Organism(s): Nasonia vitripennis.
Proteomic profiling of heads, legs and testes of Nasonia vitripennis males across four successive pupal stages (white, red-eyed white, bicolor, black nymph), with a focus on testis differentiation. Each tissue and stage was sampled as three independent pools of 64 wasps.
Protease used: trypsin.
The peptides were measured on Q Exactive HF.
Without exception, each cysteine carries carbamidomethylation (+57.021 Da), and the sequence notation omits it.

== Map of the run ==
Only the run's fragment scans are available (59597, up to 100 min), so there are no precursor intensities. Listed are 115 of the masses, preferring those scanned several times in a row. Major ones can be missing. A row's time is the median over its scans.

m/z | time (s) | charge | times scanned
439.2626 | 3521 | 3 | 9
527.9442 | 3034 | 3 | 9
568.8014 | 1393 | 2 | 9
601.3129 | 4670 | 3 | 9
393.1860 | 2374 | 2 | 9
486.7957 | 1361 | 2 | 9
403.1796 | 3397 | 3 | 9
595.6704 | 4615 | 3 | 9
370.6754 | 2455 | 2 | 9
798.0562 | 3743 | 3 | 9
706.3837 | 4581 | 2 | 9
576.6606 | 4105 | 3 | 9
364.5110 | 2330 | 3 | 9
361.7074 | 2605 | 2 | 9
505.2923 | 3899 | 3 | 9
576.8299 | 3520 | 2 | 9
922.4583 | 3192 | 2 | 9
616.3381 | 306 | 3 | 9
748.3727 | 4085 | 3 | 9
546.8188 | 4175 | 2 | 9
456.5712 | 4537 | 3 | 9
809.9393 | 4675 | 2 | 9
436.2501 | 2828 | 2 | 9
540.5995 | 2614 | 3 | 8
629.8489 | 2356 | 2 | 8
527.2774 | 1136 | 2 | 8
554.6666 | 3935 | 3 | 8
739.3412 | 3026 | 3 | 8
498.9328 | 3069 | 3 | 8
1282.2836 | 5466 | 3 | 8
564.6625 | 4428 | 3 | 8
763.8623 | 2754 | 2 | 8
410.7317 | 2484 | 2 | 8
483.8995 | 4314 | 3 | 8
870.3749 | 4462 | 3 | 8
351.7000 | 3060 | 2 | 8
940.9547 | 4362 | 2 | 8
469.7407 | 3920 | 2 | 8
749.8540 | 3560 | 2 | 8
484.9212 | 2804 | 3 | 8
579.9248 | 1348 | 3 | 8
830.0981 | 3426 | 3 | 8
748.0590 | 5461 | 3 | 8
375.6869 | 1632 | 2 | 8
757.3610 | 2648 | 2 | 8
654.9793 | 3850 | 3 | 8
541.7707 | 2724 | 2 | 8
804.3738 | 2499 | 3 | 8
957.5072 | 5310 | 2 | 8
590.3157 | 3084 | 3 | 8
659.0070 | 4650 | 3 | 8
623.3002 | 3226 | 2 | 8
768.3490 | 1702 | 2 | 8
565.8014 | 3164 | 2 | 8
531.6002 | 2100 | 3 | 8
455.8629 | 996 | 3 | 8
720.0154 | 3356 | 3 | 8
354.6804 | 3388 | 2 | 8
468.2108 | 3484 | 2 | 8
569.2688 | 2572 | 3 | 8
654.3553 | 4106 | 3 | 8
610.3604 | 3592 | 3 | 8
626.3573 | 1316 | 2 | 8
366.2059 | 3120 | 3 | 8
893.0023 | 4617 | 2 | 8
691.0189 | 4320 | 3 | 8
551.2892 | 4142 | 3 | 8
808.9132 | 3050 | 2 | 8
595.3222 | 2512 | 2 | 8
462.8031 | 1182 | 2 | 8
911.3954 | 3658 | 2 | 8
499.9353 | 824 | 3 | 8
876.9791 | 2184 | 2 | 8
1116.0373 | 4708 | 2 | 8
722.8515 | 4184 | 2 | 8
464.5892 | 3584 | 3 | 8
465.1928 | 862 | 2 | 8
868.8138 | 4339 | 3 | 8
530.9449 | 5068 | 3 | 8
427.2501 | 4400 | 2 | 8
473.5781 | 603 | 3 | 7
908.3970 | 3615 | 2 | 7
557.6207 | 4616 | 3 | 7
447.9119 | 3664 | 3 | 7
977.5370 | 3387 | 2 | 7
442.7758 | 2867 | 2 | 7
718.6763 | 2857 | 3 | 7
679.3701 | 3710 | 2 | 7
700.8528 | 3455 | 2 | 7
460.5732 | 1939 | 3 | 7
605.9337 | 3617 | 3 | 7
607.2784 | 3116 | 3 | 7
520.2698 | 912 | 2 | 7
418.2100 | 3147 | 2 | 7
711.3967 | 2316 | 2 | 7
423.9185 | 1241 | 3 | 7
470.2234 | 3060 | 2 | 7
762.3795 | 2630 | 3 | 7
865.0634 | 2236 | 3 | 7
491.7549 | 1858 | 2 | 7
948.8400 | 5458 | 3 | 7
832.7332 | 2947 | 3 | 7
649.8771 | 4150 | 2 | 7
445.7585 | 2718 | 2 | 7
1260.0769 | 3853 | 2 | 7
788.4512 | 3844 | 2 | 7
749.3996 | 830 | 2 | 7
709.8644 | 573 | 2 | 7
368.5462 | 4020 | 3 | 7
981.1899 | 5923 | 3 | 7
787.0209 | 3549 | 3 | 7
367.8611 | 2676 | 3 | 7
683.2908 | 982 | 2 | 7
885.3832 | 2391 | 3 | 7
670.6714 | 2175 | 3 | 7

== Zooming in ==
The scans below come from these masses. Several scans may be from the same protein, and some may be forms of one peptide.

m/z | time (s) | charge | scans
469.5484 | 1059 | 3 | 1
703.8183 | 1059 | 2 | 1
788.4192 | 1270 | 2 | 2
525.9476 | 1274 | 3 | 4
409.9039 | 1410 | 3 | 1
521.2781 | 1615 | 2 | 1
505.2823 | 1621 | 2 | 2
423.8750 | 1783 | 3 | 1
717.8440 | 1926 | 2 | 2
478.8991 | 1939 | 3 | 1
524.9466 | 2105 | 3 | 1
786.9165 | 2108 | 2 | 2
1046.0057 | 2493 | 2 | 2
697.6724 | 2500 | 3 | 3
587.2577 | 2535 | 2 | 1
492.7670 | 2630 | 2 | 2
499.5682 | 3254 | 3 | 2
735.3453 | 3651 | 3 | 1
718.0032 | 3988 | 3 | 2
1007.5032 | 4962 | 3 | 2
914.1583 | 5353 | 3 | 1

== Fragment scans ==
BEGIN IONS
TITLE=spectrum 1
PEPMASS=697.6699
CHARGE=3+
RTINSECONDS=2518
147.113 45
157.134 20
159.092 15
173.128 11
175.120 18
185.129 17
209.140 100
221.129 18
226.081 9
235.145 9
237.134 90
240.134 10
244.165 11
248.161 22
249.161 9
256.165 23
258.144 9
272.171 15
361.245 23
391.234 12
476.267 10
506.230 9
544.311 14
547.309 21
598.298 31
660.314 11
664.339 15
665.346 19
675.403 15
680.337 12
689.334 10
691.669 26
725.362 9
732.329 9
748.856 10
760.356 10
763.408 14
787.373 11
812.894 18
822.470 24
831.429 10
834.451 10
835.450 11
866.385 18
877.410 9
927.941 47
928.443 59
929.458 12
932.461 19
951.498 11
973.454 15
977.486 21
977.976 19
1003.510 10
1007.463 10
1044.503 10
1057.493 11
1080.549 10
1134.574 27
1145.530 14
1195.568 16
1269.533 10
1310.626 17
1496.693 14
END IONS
Leading candidate: HVTEKWDDEEFKADLTK (confidence 99%)
Protein: Enolase-phosphatase E1 (A0A7M7Q3N3)
Assignments: 147.11 [y1] | 159.09 [W immonium] | 209.14 [a2] | 237.13 [b2] | 240.13 [EK-H2O internal] | 248.16 [y2] | 258.14 [EK internal] | 361.25 [y3] | 476.27 [y4] | 506.23 [b8++] | 547.31 [y5] | 598.30 [y10++] | 675.40 [y6] | 691.67 [prec-H2O+++] | 748.86 [y12++] | 812.89 [y13++] | 822.47 [y7] | 877.41 [y14++] | 927.94 [y15++] | 928.44 [y15++ M+1] | 951.50 [y8] | 977.49 [y16++] | 1080.55 [y9] | 1195.57 [y10] | 1269.53 [b10] | 1310.63 [y11] | 1496.69 [y12]

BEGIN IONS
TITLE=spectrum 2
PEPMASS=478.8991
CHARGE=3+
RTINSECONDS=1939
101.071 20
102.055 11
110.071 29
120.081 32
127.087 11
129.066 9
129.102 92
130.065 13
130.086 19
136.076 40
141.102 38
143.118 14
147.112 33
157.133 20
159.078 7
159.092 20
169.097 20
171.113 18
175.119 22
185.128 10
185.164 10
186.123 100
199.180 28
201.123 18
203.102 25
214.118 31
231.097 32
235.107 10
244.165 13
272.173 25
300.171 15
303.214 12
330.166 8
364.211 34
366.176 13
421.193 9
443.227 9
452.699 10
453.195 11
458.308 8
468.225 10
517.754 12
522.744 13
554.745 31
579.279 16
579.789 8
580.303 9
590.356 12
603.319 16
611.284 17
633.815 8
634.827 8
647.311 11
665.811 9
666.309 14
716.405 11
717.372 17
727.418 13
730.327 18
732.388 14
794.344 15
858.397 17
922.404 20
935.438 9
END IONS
Leading candidate: NVLWQM[Oxidation]DNDRK (confidence 99%)
Protein: Enolase-phosphatase E1 (A0A7M7Q3N3)
Assignments: 101.07 [Q immonium] | 129.10 [y1-H2O] | 130.09 [y1-NH3] | 147.11 [y1] | 159.09 [W immonium] | 186.12 [a2] | 214.12 [b2] | 303.21 [y2] | 452.70 [y7-H2O++] | 453.20 [y7-NH3++] | 522.74 [y8-CH4SO++] | 554.75 [y8++] | 611.28 [y9++] | 647.31 [y5] | 794.34 [y6] | 922.40 [y7]

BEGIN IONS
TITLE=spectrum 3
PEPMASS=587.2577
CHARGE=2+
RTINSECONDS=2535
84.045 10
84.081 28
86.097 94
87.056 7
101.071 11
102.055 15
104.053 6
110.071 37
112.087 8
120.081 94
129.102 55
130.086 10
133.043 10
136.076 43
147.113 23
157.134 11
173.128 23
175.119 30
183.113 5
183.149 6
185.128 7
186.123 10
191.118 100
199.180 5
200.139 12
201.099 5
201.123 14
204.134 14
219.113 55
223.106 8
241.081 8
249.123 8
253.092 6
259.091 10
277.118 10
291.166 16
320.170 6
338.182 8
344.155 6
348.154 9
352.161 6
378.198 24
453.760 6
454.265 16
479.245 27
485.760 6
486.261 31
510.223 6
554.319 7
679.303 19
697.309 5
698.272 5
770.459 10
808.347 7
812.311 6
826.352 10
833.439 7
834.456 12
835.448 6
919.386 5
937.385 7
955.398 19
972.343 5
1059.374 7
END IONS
Leading candidate: AFEEW[Dioxidation]TSSGK (confidence 90%)
Protein: Enolase-phosphatase E1 (A0A7M7Q3N3)
Assignments: 84.05 [E-H2O immonium] | 84.08 [K-NH3 immonium] | 102.06 [E immonium] | 120.08 [F immonium] | 129.10 [y1-H2O] | 130.09 [y1-NH3] | 147.11 [y1] | 186.12 [y2-H2O] | 191.12 [a2] | 201.10 [b2-H2O] | 204.13 [y2] | 219.11 [b2] | 241.08 [EE-H2O internal] | 249.12 [FE-CO internal] | 259.09 [EE internal] | 277.12 [FE internal] | 291.17 [y3] | 348.15 [b3] | 378.20 [y4] | 479.25 [y5] | 679.30 [y6-H2O] | 697.31 [y6] | 808.35 [y7-H2O] | 826.35 [y7] | 937.39 [y8-H2O] | 955.40 [y8]

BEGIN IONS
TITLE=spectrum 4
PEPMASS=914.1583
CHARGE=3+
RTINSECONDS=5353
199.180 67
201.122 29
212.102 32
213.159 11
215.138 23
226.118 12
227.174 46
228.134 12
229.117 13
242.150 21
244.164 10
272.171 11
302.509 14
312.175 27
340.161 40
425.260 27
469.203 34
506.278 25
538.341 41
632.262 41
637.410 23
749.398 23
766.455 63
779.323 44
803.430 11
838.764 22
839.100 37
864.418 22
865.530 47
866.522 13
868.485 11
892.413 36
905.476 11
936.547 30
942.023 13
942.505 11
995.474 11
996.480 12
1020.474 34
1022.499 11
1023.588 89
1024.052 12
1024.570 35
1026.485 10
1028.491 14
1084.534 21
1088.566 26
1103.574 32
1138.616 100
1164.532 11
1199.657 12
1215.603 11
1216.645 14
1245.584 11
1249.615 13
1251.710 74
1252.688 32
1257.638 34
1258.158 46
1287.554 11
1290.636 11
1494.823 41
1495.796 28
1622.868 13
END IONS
Leading candidate: IIPNQEYFLQGSVLDSAVEVLLHR (confidence 99%)
Protein: Mediator of RNA polymerase II transcription subunit 18 (MED18, A0A7M7Q2K9)
Assignments: 199.18 [a2] | 201.12 [LD-CO internal] | 212.10 [PN internal] | 213.16 [VL internal] | 227.17 [b2] | 229.12 [LD internal] | 242.15 [LQ internal] | 312.18 [y2] | 340.16 [PNQ internal] | 425.26 [y3] | 469.20 [PNQE internal] | 538.34 [y4] | 632.26 [PNQEY internal] | 637.41 [y5] | 766.46 [y6] | 803.43 [y15-NH3++] | 838.76 [y22+++] | 839.10 [y22+++ M+1] | 865.53 [y7] | 868.49 [y16++] | 936.55 [y8] | 942.02 [y17++] | 1023.59 [y9] | 1138.62 [y10] | 1251.71 [y11] | 1257.64 [y22++] | 1494.82 [y14] | 1622.87 [y15]

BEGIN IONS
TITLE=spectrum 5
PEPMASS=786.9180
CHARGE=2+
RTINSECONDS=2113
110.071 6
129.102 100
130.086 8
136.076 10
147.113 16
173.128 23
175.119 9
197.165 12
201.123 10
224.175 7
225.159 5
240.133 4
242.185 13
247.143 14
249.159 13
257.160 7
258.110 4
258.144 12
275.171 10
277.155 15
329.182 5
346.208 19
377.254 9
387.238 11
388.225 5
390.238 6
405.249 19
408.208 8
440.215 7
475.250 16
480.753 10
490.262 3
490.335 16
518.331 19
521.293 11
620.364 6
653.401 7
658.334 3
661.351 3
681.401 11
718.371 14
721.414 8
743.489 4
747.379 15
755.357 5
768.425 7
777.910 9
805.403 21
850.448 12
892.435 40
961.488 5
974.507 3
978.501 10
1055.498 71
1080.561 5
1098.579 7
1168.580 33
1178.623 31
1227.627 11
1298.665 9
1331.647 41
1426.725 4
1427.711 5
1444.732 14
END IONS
Leading candidate: KLYIYSSGSVEAQK (confidence 99%)
Protein: Enolase-phosphatase E1 (A0A7M7Q3N3)
Assignments: 129.10 [y1-H2O] | 130.09 [y1-NH3] | 136.08 [Y immonium] | 147.11 [y1] | 224.18 [b2-H2O] | 225.16 [b2-NH3] | 242.19 [b2] | 249.16 [LY-CO internal] | 257.16 [y2-H2O] | 258.14 [y2-NH3] | 275.17 [y2] | 277.16 [LY internal] | 329.18 [y3-NH3] | 346.21 [y3] | 377.25 [a3] | 387.24 [b3-H2O] | 388.23 [b3-NH3] | 390.24 [LYI internal] | 405.25 [b3] | 440.22 [YIY internal] | 475.25 [y4] | 490.34 [a4] | 518.33 [b4] | 653.40 [a5] | 661.35 [y6] | 681.40 [b5] | 718.37 [y7] | 768.43 [b6] | 777.91 [prec-H2O++] | 805.40 [y8] | 892.44 [y9] | 1055.50 [y10] | 1098.58 [b10] | 1168.58 [y11] | 1227.63 [b11] | 1298.67 [b12] | 1331.65 [y12] | 1426.73 [b13] | 1427.71 [y13-NH3] | 1444.73 [y13]

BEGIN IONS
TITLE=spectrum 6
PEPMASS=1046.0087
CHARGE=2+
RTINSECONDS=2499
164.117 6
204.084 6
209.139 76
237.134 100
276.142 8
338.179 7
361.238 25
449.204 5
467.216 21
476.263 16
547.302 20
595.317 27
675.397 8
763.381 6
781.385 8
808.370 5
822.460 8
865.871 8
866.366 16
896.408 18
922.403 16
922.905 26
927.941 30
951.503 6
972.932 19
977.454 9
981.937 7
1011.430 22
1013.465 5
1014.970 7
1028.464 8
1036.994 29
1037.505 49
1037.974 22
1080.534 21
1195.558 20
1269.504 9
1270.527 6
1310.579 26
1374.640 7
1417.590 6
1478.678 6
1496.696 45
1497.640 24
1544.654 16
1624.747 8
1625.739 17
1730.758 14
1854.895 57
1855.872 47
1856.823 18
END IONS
The same neutral mass as scan 1, at another charge and at about the same time. The peaks in common include scan 1's y5, y6, y7, y8, y9, y10, y12 and y15++.
Leading candidate: HVTEKWDDEEFKADLTK (confidence 99%)
Protein: Enolase-phosphatase E1 (A0A7M7Q3N3)
Assignments: 209.14 [a2] | 237.13 [b2] | 338.18 [b3] | 361.24 [y3] | 449.20 [b4-H2O] | 467.22 [b4] | 476.26 [y4] | 547.30 [y5] | 595.32 [b5] | 675.40 [y6] | 763.38 [b6-H2O] | 781.39 [b6] | 808.37 [b13++] | 822.46 [y7] | 865.87 [b14++] | 866.37 [b14++ M+1] | 896.41 [b7] | 922.40 [b15++] | 922.91 [b15++ M+1] | 927.94 [y15++] | 951.50 [y8] | 972.93 [b16++] | 977.45 [y16++] | 1011.43 [b8] | 1036.99 [prec-H2O++] | 1037.51 [prec-NH3++] | 1080.53 [y9] | 1195.56 [y10] | 1269.50 [b10] | 1310.58 [y11] | 1478.68 [y12-H2O] | 1496.70 [y12] | 1544.65 [b12] | 1624.75 [y13] | 1730.76 [b14] | 1854.90 [y15]

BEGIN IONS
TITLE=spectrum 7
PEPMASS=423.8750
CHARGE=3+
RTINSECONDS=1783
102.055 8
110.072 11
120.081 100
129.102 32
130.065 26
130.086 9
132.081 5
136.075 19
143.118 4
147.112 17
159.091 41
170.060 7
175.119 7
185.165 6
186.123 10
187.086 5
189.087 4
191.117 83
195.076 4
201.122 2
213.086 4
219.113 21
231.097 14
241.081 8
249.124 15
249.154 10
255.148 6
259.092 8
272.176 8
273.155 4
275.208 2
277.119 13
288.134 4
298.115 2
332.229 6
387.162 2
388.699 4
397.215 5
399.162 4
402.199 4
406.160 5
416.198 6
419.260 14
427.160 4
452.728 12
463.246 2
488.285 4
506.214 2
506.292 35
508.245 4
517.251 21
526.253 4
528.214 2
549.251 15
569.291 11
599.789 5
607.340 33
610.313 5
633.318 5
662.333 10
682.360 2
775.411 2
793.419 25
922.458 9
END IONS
Compared with scan 3, the neutral mass is about 96.10 Da heavier. Recurring here: scan 3's b2 and y1. Moved by the same mass: scan 3's y6 to 793.42 (y7 here), y7 to 922.46 (y8 here).
Leading candidate: AFEEWTSSGKK (confidence 99%)
Protein: Enolase-phosphatase E1 (A0A7M7Q3N3)
Assignments: 102.06 [E immonium] | 120.08 [F immonium] | 129.10 [y1-H2O] | 130.09 [y1-NH3] | 147.11 [y1] | 159.09 [W immonium] | 186.12 [GK internal] | 189.09 [TS internal] | 191.12 [a2] | 219.11 [b2] | 231.10 [EE-CO internal] | 241.08 [EE-H2O internal] | 249.12 [FE-CO internal] | 259.09 [EE internal] | 273.16 [SGK internal] | 275.21 [y2] | 277.12 [FE internal] | 288.13 [WT internal] | 332.23 [y3] | 388.70 [y7-NH3++] | 397.22 [y7++] | 406.16 [FEE internal] | 419.26 [y4] | 452.73 [y8-H2O++] | 488.29 [y5-H2O] | 506.29 [y5] | 517.25 [y9-H2O++] | 526.25 [y9++] | 599.79 [y10++] | 607.34 [y6] | 775.41 [y7-H2O] | 793.42 [y7] | 922.46 [y8]

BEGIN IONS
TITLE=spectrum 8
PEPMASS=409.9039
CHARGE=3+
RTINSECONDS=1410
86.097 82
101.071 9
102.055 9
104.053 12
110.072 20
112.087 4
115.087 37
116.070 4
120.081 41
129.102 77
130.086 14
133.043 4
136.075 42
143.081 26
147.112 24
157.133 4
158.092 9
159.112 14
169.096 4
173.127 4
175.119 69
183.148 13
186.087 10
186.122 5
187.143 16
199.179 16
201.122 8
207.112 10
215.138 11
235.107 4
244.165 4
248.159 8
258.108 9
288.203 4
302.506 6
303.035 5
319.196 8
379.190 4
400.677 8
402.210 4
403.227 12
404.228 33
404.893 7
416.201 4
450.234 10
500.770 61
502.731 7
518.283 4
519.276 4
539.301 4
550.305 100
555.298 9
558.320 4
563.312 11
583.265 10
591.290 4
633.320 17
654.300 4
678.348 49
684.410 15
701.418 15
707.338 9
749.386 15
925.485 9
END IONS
Leading candidate: KVCRPAILDR (confidence 98%)
Protein: Nucleoside phosphorylase domain-containing protein (100123316, A0A7M7ITM4)
Assignments: 86.10 [L/I immonium] | 112.09 [R-NH3 immonium] | 133.04 [C(cam) immonium] | 158.09 [y1-NH3] | 175.12 [y1] | 403.23 [y3] | 404.23 [prec-NH3+++] | 500.77 [y8++] | 550.31 [y9++]
Looks chimeric with: AADLMATK, 2+, precursor 410.71. Ions: 143.08 [b2] | 147.11 [y1] | 248.16 [y2] | 258.11 [b3] | 319.20 [y3] | 450.23 [y4] | 678.35 [y6] | 749.39 [y7]

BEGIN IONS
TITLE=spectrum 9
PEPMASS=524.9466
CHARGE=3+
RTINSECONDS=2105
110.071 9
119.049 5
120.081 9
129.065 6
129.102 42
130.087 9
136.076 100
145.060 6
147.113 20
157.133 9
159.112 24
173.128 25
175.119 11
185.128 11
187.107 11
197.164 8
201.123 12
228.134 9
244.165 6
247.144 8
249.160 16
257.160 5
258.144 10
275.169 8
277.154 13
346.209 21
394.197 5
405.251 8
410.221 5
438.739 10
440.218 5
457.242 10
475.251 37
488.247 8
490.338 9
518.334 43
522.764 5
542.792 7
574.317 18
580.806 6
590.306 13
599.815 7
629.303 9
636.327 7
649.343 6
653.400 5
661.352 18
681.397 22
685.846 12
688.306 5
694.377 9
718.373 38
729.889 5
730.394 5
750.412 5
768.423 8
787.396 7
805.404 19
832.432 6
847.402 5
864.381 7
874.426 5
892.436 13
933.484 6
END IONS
Same neutral mass as scan 5, at another charge and at about the same time. Recurring here: that scan's y1, y2, y3, y4, y6, y7, y8 and y9.
Leading candidate: KLYIYSSGSVEAQK (confidence 99%)
Protein: Enolase-phosphatase E1 (A0A7M7Q3N3)
Assignments: 129.10 [y1-H2O] | 130.09 [y1-NH3] | 136.08 [Y immonium] | 145.06 [SG internal] | 147.11 [y1] | 159.11 [SV-CO internal] | 187.11 [SV internal] | 249.16 [LY-CO internal] | 257.16 [y2-H2O] | 258.14 [y2-NH3] | 275.17 [y2] | 277.15 [LY internal] | 346.21 [y3] | 394.20 [y8-H2O++] | 405.25 [b3] | 440.22 [YIY internal] | 457.24 [y4-H2O] | 475.25 [y4] | 490.34 [a4] | 518.33 [b4] | 574.32 [y5] | 653.40 [a5] | 661.35 [y6] | 681.40 [b5] | 718.37 [y7] | 750.41 [b6-H2O] | 768.42 [b6] | 787.40 [y8-H2O] | 805.40 [y8] | 874.43 [y9-H2O] | 892.44 [y9]

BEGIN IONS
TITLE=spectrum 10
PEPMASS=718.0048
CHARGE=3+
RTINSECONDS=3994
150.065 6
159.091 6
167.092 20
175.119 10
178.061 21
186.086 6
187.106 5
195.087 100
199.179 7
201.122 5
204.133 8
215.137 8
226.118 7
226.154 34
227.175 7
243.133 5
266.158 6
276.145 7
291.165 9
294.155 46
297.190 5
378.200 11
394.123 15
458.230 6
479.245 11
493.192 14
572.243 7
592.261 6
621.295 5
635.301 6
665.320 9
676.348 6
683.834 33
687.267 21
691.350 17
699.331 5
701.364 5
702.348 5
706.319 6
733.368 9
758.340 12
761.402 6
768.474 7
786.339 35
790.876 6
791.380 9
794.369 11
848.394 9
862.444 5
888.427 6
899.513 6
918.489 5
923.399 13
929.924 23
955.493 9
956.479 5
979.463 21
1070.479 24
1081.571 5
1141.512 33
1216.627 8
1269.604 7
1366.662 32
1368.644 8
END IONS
Against scan 3, the neutral mass is about 978.49 Da heavier. The peaks in common include that scan's y2, y3, y4 and y5.
Leading candidate: GHVYDDVPKAFEEWTSSGK (confidence 99%)
Protein: Enolase-phosphatase E1 (A0A7M7Q3N3)
Assignments: 159.09 [W immonium] | 167.09 [a2] | 187.11 [y2-NH3] | 195.09 [b2] | 204.13 [y2] | 226.15 [PK internal] | 266.16 [a3] | 276.15 [b3-H2O] | 291.17 [y3] | 294.16 [b3] | 297.19 [PKA internal] | 378.20 [y4] | 394.12 [YDD internal] | 479.25 [y5] | 493.19 [VYDD internal] | 572.24 [b5] | 635.30 [y11++] | 665.32 [y6] | 683.83 [y12++] | 687.27 [b6] | 702.35 [PKAFEE internal] | 733.37 [y13++] | 758.34 [a7] | 786.34 [b7] | 790.88 [y14++] | 791.38 [y14++ M+1] | 794.37 [y7] | 848.39 [y15++] | 923.40 [y8] | 929.92 [y16++] | 979.46 [y17++] | 1070.48 [y9] | 1141.51 [y10] | 1269.60 [y11] | 1366.66 [y12]

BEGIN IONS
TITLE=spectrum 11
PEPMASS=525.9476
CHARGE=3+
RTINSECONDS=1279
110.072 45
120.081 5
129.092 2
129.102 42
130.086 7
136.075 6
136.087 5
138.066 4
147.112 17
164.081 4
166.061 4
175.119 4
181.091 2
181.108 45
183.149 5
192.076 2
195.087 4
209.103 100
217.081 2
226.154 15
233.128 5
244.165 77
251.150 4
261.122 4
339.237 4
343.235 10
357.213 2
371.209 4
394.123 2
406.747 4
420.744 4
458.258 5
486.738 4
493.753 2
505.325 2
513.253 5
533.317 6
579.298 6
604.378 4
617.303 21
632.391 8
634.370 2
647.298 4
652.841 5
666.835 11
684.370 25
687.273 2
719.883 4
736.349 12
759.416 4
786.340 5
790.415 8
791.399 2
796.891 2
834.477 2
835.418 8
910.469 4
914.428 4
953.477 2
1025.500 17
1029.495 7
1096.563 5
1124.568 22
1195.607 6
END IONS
Leading candidate: HAPLKGHVYDDVPK (confidence 99%)
Protein: Enolase-phosphatase E1 (A0A7M7Q3N3)
Assignments: 110.07 [H immonium] | 129.10 [y1-H2O] | 130.09 [y1-NH3] | 136.08 [Y immonium] | 147.11 [y1] | 181.11 [a2] | 195.09 [GH internal] | 209.10 [b2] | 226.15 [y2-H2O] | 244.17 [y2] | 339.24 [PLK internal] | 343.24 [y3] | 371.21 [b7++] | 394.12 [YDD internal] | 420.74 [b8++] | 458.26 [y4] | 486.74 [y8++] | 533.32 [PLKGH internal] | 579.30 [y10++] | 617.30 [b11++] | 666.84 [b12++] | 684.37 [y12++] | 719.88 [y13++] | 736.35 [y6] | 835.42 [y7] | 1029.50 [y9]

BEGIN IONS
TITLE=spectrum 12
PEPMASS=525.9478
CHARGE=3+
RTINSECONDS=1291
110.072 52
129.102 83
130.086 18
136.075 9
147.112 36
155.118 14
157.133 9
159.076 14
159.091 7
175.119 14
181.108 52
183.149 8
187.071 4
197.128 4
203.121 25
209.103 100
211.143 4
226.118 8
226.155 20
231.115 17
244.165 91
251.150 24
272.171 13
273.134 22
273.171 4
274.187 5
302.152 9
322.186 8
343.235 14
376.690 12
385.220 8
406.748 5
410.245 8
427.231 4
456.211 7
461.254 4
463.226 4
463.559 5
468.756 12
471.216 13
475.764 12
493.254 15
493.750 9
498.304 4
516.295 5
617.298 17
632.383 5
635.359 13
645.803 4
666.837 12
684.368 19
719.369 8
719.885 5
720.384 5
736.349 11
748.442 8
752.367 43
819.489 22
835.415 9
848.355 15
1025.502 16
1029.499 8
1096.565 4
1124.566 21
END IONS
The same precursor as scan 11 and at about the same time. Recurring here: that scan's y1, y2, y3, y6, y7, y9, y12++ and y13++.
Leading candidate: HAPLKGHVYDDVPK (confidence 99%)
Protein: Enolase-phosphatase E1 (A0A7M7Q3N3)
Assignments: 110.07 [H immonium] | 129.10 [y1-H2O] | 130.09 [y1-NH3] | 136.08 [Y immonium] | 147.11 [y1] | 181.11 [a2] | 183.15 [PL-CO internal] | 197.13 [VP internal] | 209.10 [b2] | 211.14 [PL internal] | 226.16 [y2-H2O] | 244.17 [y2] | 343.24 [y3] | 617.30 [b11++] | 632.38 [PLKGHV internal] | 666.84 [b12++] | 684.37 [y12++] | 719.89 [y13++] | 720.38 [y13++ M+1] | 736.35 [y6] | 835.42 [y7] | 1029.50 [y9]

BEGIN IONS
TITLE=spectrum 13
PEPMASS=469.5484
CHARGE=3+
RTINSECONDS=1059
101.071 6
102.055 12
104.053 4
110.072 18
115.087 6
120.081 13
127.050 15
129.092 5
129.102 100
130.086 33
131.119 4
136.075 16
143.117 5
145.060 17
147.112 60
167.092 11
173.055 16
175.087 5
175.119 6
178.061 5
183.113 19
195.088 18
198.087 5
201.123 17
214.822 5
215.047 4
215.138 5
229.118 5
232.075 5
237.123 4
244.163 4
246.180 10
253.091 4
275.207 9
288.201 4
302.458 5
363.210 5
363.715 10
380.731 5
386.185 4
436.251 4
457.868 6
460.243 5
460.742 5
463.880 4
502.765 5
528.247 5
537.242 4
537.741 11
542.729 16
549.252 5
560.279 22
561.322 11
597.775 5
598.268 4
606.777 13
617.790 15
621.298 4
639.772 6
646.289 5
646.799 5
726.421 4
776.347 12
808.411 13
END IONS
Leading candidate: DGDDDEAKESVVK (confidence 99%)
Protein: Enolase-phosphatase E1 (A0A7M7Q3N3)
Assignments: 102.06 [E immonium] | 129.10 [y1-H2O] | 130.09 [y1-NH3] | 145.06 [a2] | 147.11 [y1] | 173.06 [b2] | 246.18 [y2] | 380.73 [y7++] | 436.25 [y8-H2O++] | 502.77 [y9++] | 560.28 [y10++] | 561.32 [y5] | 617.79 [y11++]

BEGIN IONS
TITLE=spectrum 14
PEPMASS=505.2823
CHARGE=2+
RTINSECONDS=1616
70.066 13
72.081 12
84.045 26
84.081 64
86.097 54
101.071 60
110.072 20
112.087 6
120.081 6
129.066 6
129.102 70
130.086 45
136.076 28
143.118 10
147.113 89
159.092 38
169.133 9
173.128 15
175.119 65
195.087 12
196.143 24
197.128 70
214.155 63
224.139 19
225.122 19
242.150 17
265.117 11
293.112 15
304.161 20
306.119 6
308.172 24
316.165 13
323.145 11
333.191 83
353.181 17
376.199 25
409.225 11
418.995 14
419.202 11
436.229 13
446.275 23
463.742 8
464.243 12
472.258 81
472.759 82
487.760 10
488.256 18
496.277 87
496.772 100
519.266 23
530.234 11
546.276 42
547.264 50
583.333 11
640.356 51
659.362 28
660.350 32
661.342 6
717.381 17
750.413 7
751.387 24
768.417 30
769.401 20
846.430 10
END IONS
Leading candidate: QLQGHIWK (confidence 99%)
Protein: Enolase-phosphatase E1 (A0A7M7Q3N3)
Assignments: 84.05 [Q-NH3 immonium] | 84.08 [K-NH3 immonium] | 86.10 [L/I immonium] | 101.07 [a1] | 110.07 [H immonium] | 129.10 [y1-H2O] | 130.09 [y1-NH3] | 147.11 [y1] | 159.09 [W immonium] | 195.09 [GH internal] | 214.16 [a2] | 224.14 [b2-H2O] | 225.12 [b2-NH3] | 242.15 [b2] | 308.17 [GHI internal] | 316.17 [y2-NH3] | 323.15 [QGH internal] | 333.19 [y2] | 353.18 [b3-NH3] | 376.20 [y6-NH3++] | 436.23 [LQGH internal] | 446.28 [y3] | 496.28 [prec-H2O++] | 496.77 [prec-NH3++] | 546.28 [b5-H2O] | 547.26 [b5-NH3] | 583.33 [y4] | 640.36 [y5] | 659.36 [b6-H2O] | 660.35 [b6-NH3] | 751.39 [y6-NH3] | 768.42 [y6] | 846.43 [b7-NH3]

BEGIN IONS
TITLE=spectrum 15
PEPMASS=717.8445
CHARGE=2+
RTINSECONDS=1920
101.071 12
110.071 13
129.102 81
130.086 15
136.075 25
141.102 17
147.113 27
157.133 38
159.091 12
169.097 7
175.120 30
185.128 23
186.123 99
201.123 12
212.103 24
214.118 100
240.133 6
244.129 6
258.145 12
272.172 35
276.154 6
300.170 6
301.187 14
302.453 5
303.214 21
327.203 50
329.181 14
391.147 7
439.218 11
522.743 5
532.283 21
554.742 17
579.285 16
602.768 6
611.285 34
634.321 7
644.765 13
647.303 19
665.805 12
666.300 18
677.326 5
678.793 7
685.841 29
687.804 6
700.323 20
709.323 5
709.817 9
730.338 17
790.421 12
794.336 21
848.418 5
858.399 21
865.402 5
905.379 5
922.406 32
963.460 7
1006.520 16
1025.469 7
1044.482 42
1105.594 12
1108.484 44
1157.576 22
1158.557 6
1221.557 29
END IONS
Same neutral mass as scan 2, in a different charge state and at about the same time. The peaks in common include scan 2's b2, y1, y2, y5, y6, y7, y8++ and y9++.
Leading candidate: NVLWQM[Oxidation]DNDRK (confidence 99%)
Protein: Enolase-phosphatase E1 (A0A7M7Q3N3)
Assignments: 101.07 [Q immonium] | 129.10 [y1-H2O] | 130.09 [y1-NH3] | 147.11 [y1] | 159.09 [W immonium] | 186.12 [a2] | 214.12 [b2] | 300.17 [LW internal] | 303.21 [y2] | 327.20 [b3] | 522.74 [y8-CH4SO++] | 532.28 [y4] | 554.74 [y8++] | 579.29 [y9-CH4SO++] | 602.77 [y9-NH3++] | 611.29 [y9++] | 647.30 [y5] | 685.84 [prec-CH4SO++] | 709.32 [prec-NH3++] | 794.34 [y6] | 905.38 [y7-NH3] | 922.41 [y7] | 1044.48 [y8-CH4SO] | 1108.48 [y8] | 1221.56 [y9]

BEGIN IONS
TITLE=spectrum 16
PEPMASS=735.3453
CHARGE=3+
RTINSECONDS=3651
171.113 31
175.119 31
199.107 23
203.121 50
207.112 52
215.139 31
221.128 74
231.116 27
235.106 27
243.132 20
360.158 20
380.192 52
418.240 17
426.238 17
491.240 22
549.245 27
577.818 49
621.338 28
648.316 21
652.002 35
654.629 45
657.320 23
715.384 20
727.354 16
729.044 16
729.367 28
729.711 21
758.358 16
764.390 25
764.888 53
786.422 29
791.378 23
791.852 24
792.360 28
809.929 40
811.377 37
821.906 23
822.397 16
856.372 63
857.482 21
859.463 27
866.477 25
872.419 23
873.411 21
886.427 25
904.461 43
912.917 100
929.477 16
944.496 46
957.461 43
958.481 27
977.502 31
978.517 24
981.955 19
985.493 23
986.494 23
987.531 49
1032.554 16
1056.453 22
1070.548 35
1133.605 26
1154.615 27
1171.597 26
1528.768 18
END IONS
Leading candidate: [Acetyl]-SLHLEDEEIDEYRDGSVR (confidence 90%)
Protein: Nucleoside phosphorylase domain-containing protein (100123316, A0A7M7ITM4)
Assignments: 175.12 [y1] | 215.14 [a2] | 243.13 [b2] | 380.19 [b3] | 418.24 [y4] | 491.24 [y8++] | 654.63 [y16+++] | 791.85 [y13++] | 792.36 [y13++ M+1] | 856.37 [y14++] | 912.92 [y15++]
Looks chimeric with: GLLENMYVCNQK, 2+, precursor 734.85. Ions: 171.11 [b2] | 549.25 [y4] | 648.32 [y5] | 811.38 [y6] | 1056.45 [y8]

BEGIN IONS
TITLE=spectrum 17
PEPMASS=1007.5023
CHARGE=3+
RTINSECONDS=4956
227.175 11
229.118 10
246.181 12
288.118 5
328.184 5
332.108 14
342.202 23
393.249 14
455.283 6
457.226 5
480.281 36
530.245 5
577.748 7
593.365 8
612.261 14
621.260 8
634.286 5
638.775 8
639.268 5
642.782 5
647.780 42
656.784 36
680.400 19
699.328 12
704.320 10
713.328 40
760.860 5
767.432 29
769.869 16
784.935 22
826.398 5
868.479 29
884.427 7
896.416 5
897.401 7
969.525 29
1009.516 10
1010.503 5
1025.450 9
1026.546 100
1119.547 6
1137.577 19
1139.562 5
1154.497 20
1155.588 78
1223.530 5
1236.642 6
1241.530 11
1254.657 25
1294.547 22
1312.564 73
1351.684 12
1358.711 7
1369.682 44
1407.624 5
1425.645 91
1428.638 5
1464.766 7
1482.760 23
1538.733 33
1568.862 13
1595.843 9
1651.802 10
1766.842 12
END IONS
Leading candidate: SAEELTEHQESAIILDVEGTTSSISFVK (confidence 99%)
Protein: Enolase-phosphatase E1 (A0A7M7Q3N3)
Assignments: 227.18 [II internal] | 229.12 [LD internal] | 246.18 [y2] | 288.12 [b3] | 328.18 [LDV internal] | 342.20 [ILD internal] | 393.25 [y3] | 455.28 [IILD internal] | 457.23 [LDVE internal] | 480.28 [y4] | 530.25 [b5] | 577.75 [b10++] | 593.37 [y5] | 612.26 [b11-H2O++] | 621.26 [b11++] | 647.78 [b12-H2O++] | 656.78 [b12++] | 680.40 [y6] | 704.32 [b13-H2O++] | 713.33 [b13++] | 760.86 [b14-H2O++] | 767.43 [y7] | 769.87 [b14++] | 868.48 [y8] | 897.40 [b8] | 969.53 [y9] | 1009.52 [y10-NH3] | 1025.45 [b9] | 1026.55 [y10] | 1137.58 [y11-H2O] | 1154.50 [b10] | 1155.59 [y11] | 1223.53 [b11-H2O] | 1236.64 [y12-H2O] | 1241.53 [b11] | 1254.66 [y12] | 1294.55 [b12-H2O] | 1312.56 [b12] | 1351.68 [y13-H2O] | 1369.68 [y13] | 1407.62 [b13-H2O] | 1425.65 [b13] | 1464.77 [y14-H2O] | 1482.76 [y14] | 1538.73 [b14] | 1595.84 [y15] | 1651.80 [b15] | 1766.84 [b16]

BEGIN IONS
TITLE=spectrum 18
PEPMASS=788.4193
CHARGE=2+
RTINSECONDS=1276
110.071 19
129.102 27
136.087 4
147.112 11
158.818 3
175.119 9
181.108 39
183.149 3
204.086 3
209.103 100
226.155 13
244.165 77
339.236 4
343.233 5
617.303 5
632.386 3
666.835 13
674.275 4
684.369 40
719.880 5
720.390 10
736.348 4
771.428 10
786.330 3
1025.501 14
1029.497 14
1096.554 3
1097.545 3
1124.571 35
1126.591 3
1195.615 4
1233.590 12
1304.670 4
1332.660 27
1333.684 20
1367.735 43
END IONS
The same neutral mass as scan 12, at another charge and at about the same time. Shared peaks include that scan's b12++, y1, y2, y3, y6, y9, y12++ and y13++.
Leading candidate: HAPLKGHVYDDVPK (confidence 99%)
Protein: Enolase-phosphatase E1 (A0A7M7Q3N3)
Assignments: 110.07 [H immonium] | 129.10 [y1-H2O] | 147.11 [y1] | 181.11 [a2] | 209.10 [b2] | 226.16 [y2-H2O] | 244.17 [y2] | 339.24 [PLK internal] | 343.23 [y3] | 617.30 [b11++] | 632.39 [PLKGHV internal] | 666.84 [b12++] | 684.37 [y12++] | 719.88 [y13++] | 736.35 [y6] | 1029.50 [y9] | 1233.59 [b11] | 1304.67 [a12] | 1332.66 [b12] | 1367.74 [y12]

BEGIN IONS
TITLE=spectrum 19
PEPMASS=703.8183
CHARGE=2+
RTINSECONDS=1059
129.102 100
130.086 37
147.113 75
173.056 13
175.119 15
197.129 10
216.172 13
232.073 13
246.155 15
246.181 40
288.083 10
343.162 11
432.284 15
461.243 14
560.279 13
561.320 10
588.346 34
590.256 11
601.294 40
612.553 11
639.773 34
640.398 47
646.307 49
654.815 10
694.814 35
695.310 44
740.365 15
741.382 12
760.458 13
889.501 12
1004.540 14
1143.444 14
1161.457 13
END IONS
The same neutral mass as scan 13, in a different charge state and at about the same time. Recurring here: scan 13's b2, y1, y2, y5 and y10++.
Leading candidate: DGDDDEAKESVVK (confidence 99%)
Protein: Enolase-phosphatase E1 (A0A7M7Q3N3)
Assignments: 129.10 [y1-H2O] | 130.09 [y1-NH3] | 147.11 [y1] | 173.06 [b2] | 246.18 [y2] | 288.08 [b3] | 432.28 [y4] | 560.28 [y10++] | 561.32 [y5] | 646.31 [y12++] | 694.81 [prec-H2O++] | 695.31 [prec-NH3++] | 760.46 [y7] | 889.50 [y8] | 1004.54 [y9] | 1143.44 [b11-H2O] | 1161.46 [b11]

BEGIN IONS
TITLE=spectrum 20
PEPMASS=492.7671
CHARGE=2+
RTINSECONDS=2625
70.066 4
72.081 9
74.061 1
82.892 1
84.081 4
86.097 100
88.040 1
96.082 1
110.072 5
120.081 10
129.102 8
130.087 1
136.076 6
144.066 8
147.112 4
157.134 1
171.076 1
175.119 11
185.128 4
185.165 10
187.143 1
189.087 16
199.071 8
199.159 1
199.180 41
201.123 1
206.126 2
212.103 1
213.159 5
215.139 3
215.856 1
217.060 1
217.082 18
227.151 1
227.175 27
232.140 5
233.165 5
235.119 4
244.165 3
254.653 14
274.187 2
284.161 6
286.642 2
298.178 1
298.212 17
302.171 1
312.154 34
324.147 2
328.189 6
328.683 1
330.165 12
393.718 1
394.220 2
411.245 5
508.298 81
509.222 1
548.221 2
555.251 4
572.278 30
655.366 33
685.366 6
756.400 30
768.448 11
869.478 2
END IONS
Leading candidate: DTLFPHVR (confidence 99%)
Protein: Enolase-phosphatase E1 (A0A7M7Q3N3)
Assignments: 70.07 [P immonium] | 72.08 [V immonium] | 74.06 [T immonium] | 86.10 [L/I immonium] | 88.04 [a1] | 110.07 [H immonium] | 120.08 [F immonium] | 175.12 [y1] | 187.14 [TL-CO internal] | 189.09 [a2] | 199.07 [b2-H2O] | 215.14 [TL internal] | 217.08 [b2] | 235.12 [PH internal] | 254.65 [y4++] | 274.19 [y2] | 302.17 [a3] | 312.15 [b3-H2O] | 328.19 [y5++] | 330.17 [b3] | 394.22 [y3-NH3] | 411.25 [y3] | 508.30 [y4] | 655.37 [y5] | 768.45 [y6]
Looks chimeric with: IIALPNEGR, 2+, precursor 491.79. Ions: 227.18 [b2] | 232.14 [y2] | 298.21 [b3] | 572.28 [y5] | 685.37 [y6] | 756.40 [y7] | 869.48 [y8]

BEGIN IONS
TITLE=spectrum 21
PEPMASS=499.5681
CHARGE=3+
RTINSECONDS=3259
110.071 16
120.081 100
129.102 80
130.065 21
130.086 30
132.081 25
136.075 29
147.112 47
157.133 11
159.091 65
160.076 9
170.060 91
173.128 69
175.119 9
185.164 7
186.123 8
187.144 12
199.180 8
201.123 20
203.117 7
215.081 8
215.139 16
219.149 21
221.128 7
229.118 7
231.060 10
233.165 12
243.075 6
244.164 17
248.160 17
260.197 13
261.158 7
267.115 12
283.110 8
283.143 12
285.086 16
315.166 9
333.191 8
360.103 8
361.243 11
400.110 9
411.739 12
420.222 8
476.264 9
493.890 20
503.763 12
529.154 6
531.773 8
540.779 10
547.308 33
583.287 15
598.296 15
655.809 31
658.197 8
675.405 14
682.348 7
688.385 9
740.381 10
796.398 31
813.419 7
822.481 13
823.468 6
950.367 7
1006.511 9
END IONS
Compared with scan 1, this peptide measures about 594.31 Da lighter. The peaks in common include that scan's y1, y2, y3, y5, y6 and y10++.
Leading candidate: WDDEEFKADLTK (confidence 99%)
Protein: Enolase-phosphatase E1 (A0A7M7Q3N3)
Assignments: 120.08 [F immonium] | 129.10 [y1-H2O] | 130.09 [y1-NH3] | 147.11 [y1] | 159.09 [W immonium] | 248.16 [y2] | 360.10 [DDE internal] | 361.24 [y3] | 411.74 [y7++] | 493.89 [prec-NH3+++] | 531.77 [y9-H2O++] | 540.78 [y9++] | 547.31 [y5] | 598.30 [y10++] | 655.81 [y11++] | 675.41 [y6]
Looks chimeric with: SLNVYSWK, 2+, precursor 498.76. Ions: 201.12 [b2] | 315.17 [b3] | 333.19 [y2] | 420.22 [y3] | 583.29 [y4] | 796.40 [y6]

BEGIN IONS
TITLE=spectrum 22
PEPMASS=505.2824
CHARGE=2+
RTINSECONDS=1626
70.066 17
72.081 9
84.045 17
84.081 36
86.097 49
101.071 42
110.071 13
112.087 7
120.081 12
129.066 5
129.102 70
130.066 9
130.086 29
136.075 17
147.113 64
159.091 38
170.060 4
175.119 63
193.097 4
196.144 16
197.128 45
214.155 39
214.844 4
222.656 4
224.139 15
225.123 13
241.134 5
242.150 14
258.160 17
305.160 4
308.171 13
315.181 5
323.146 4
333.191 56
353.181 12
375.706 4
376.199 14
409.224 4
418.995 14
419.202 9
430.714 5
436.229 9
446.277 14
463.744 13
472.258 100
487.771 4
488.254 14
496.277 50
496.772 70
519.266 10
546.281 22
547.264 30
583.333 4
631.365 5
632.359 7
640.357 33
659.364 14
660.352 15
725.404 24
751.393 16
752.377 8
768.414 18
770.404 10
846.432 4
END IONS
The same precursor as scan 14 and at about the same time. The peaks in common include that scan's b2, y1, y2, y3, y4, y5 and y6.
Leading candidate: QLQGHIWK (confidence 99%)
Protein: Enolase-phosphatase E1 (A0A7M7Q3N3)
Assignments: 84.05 [Q-NH3 immonium] | 84.08 [K-NH3 immonium] | 86.10 [L/I immonium] | 101.07 [a1] | 110.07 [H immonium] | 129.10 [y1-H2O] | 130.09 [y1-NH3] | 147.11 [y1] | 159.09 [W immonium] | 214.16 [a2] | 224.14 [b2-H2O] | 225.12 [b2-NH3] | 242.15 [b2] | 308.17 [GHI internal] | 315.18 [y2-H2O] | 323.15 [QGH internal] | 333.19 [y2] | 353.18 [b3-NH3] | 376.20 [y6-NH3++] | 409.22 [b4-H2O] | 436.23 [LQGH internal] | 446.28 [y3] | 496.28 [prec-H2O++] | 496.77 [prec-NH3++] | 546.28 [b5-H2O] | 547.26 [b5-NH3] | 583.33 [y4] | 640.36 [y5] | 659.36 [b6-H2O] | 660.35 [b6-NH3] | 751.39 [y6-NH3] | 768.41 [y6] | 846.43 [b7-NH3]

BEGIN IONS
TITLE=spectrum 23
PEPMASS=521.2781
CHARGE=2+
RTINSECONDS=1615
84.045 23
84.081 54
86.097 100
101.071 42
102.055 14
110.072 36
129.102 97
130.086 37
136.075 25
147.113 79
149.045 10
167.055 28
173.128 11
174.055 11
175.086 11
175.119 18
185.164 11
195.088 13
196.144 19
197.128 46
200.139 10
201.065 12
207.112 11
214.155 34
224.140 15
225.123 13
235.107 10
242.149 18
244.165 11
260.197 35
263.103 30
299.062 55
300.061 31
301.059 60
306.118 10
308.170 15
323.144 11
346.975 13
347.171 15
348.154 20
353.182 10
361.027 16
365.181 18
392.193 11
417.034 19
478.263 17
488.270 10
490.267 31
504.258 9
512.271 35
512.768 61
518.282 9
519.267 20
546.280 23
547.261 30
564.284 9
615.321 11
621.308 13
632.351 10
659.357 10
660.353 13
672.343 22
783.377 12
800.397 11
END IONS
Against scan 22, this peptide measures about 31.99 Da heavier. The peaks in common include scan 22's b2 and y1. Moved by the same mass: scan 22's y2 to 365.18, y3 to 478.26, y4 to 615.32, y5 to 672.34, y6 to 800.40.
Leading candidate: QLQGHIW[Dioxidation]K (confidence 90%)
Protein: Enolase-phosphatase E1 (A0A7M7Q3N3)
Assignments: 84.05 [Q-NH3 immonium] | 84.08 [K-NH3 immonium] | 86.10 [L/I immonium] | 101.07 [a1] | 110.07 [H immonium] | 129.10 [y1-H2O] | 130.09 [y1-NH3] | 147.11 [y1] | 195.09 [GH internal] | 214.16 [a2] | 224.14 [b2-H2O] | 225.12 [b2-NH3] | 242.15 [b2] | 308.17 [y4++] | 323.14 [QGH internal] | 347.17 [y2-H2O] | 348.15 [y2-NH3] | 353.18 [b3-NH3] | 365.18 [y2] | 392.19 [y6-NH3++] | 478.26 [y3] | 512.27 [prec-H2O++] | 512.77 [prec-NH3++] | 546.28 [b5-H2O] | 547.26 [b5-NH3] | 564.28 [b5] | 615.32 [y4] | 659.36 [b6-H2O] | 660.35 [b6-NH3] | 672.34 [y5] | 783.38 [y6-NH3] | 800.40 [y6]

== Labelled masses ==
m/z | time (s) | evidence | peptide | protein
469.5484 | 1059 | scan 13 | DGDDDEAKESVVK | Enolase-phosphatase E1 (A0A7M7Q3N3)
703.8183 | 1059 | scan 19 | DGDDDEAKESVVK | Enolase-phosphatase E1 (A0A7M7Q3N3)
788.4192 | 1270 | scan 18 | HAPLKGHVYDDVPK | Enolase-phosphatase E1 (A0A7M7Q3N3)
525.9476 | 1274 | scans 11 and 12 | HAPLKGHVYDDVPK | Enolase-phosphatase E1 (A0A7M7Q3N3)
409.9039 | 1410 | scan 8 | KVCRPAILDR | Nucleoside phosphorylase domain-containing protein (A0A7M7ITM4)
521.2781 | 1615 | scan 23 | QLQGHIW[Dioxidation]K | Enolase-phosphatase E1 (A0A7M7Q3N3)
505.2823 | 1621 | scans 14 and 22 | QLQGHIWK | Enolase-phosphatase E1 (A0A7M7Q3N3)
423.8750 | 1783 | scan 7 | AFEEWTSSGKK | Enolase-phosphatase E1 (A0A7M7Q3N3)
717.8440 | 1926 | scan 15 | NVLWQM[Oxidation]DNDRK | Enolase-phosphatase E1 (A0A7M7Q3N3)
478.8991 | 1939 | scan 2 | NVLWQM[Oxidation]DNDRK | Enolase-phosphatase E1 (A0A7M7Q3N3)
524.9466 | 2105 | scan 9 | KLYIYSSGSVEAQK | Enolase-phosphatase E1 (A0A7M7Q3N3)
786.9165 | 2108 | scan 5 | KLYIYSSGSVEAQK | Enolase-phosphatase E1 (A0A7M7Q3N3)
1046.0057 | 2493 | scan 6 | HVTEKWDDEEFKADLTK | Enolase-phosphatase E1 (A0A7M7Q3N3)
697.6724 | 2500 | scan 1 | HVTEKWDDEEFKADLTK | Enolase-phosphatase E1 (A0A7M7Q3N3)
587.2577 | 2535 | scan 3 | AFEEW[Dioxidation]TSSGK | Enolase-phosphatase E1 (A0A7M7Q3N3)
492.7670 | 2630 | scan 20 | DTLFPHVR | Enolase-phosphatase E1 (A0A7M7Q3N3)
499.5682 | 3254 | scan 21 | WDDEEFKADLTK | Enolase-phosphatase E1 (A0A7M7Q3N3)
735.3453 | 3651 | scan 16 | [Acetyl]-SLHLEDEEIDEYRDGSVR | Nucleoside phosphorylase domain-containing protein (A0A7M7ITM4)
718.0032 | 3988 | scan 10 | GHVYDDVPKAFEEWTSSGK | Enolase-phosphatase E1 (A0A7M7Q3N3)
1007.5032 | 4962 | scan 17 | SAEELTEHQESAIILDVEGTTSSISFVK | Enolase-phosphatase E1 (A0A7M7Q3N3)
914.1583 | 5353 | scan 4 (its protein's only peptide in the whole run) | IIPNQEYFLQGSVLDSAVEVLLHR | MED18 (rests on one peptide)

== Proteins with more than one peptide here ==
- Scans 1, 2, 3, 5, 6, 7, 9, 10, 11, 12, 13, 14, 15, 17, 18, 19, 20, 21, 22 and 23: 12 peptides of Enolase-phosphatase E1 (A0A7M7Q3N3). These scans cover residues 7-42, 48-64, 85-108, 114-121 and 124-161 of its 639 residues.
- Scans 8 and 16: 2 peptides of Nucleoside phosphorylase domain-containing protein (100123316, A0A7M7ITM4). These scans cover residues 2-19 and 175-184 of its 341 residues.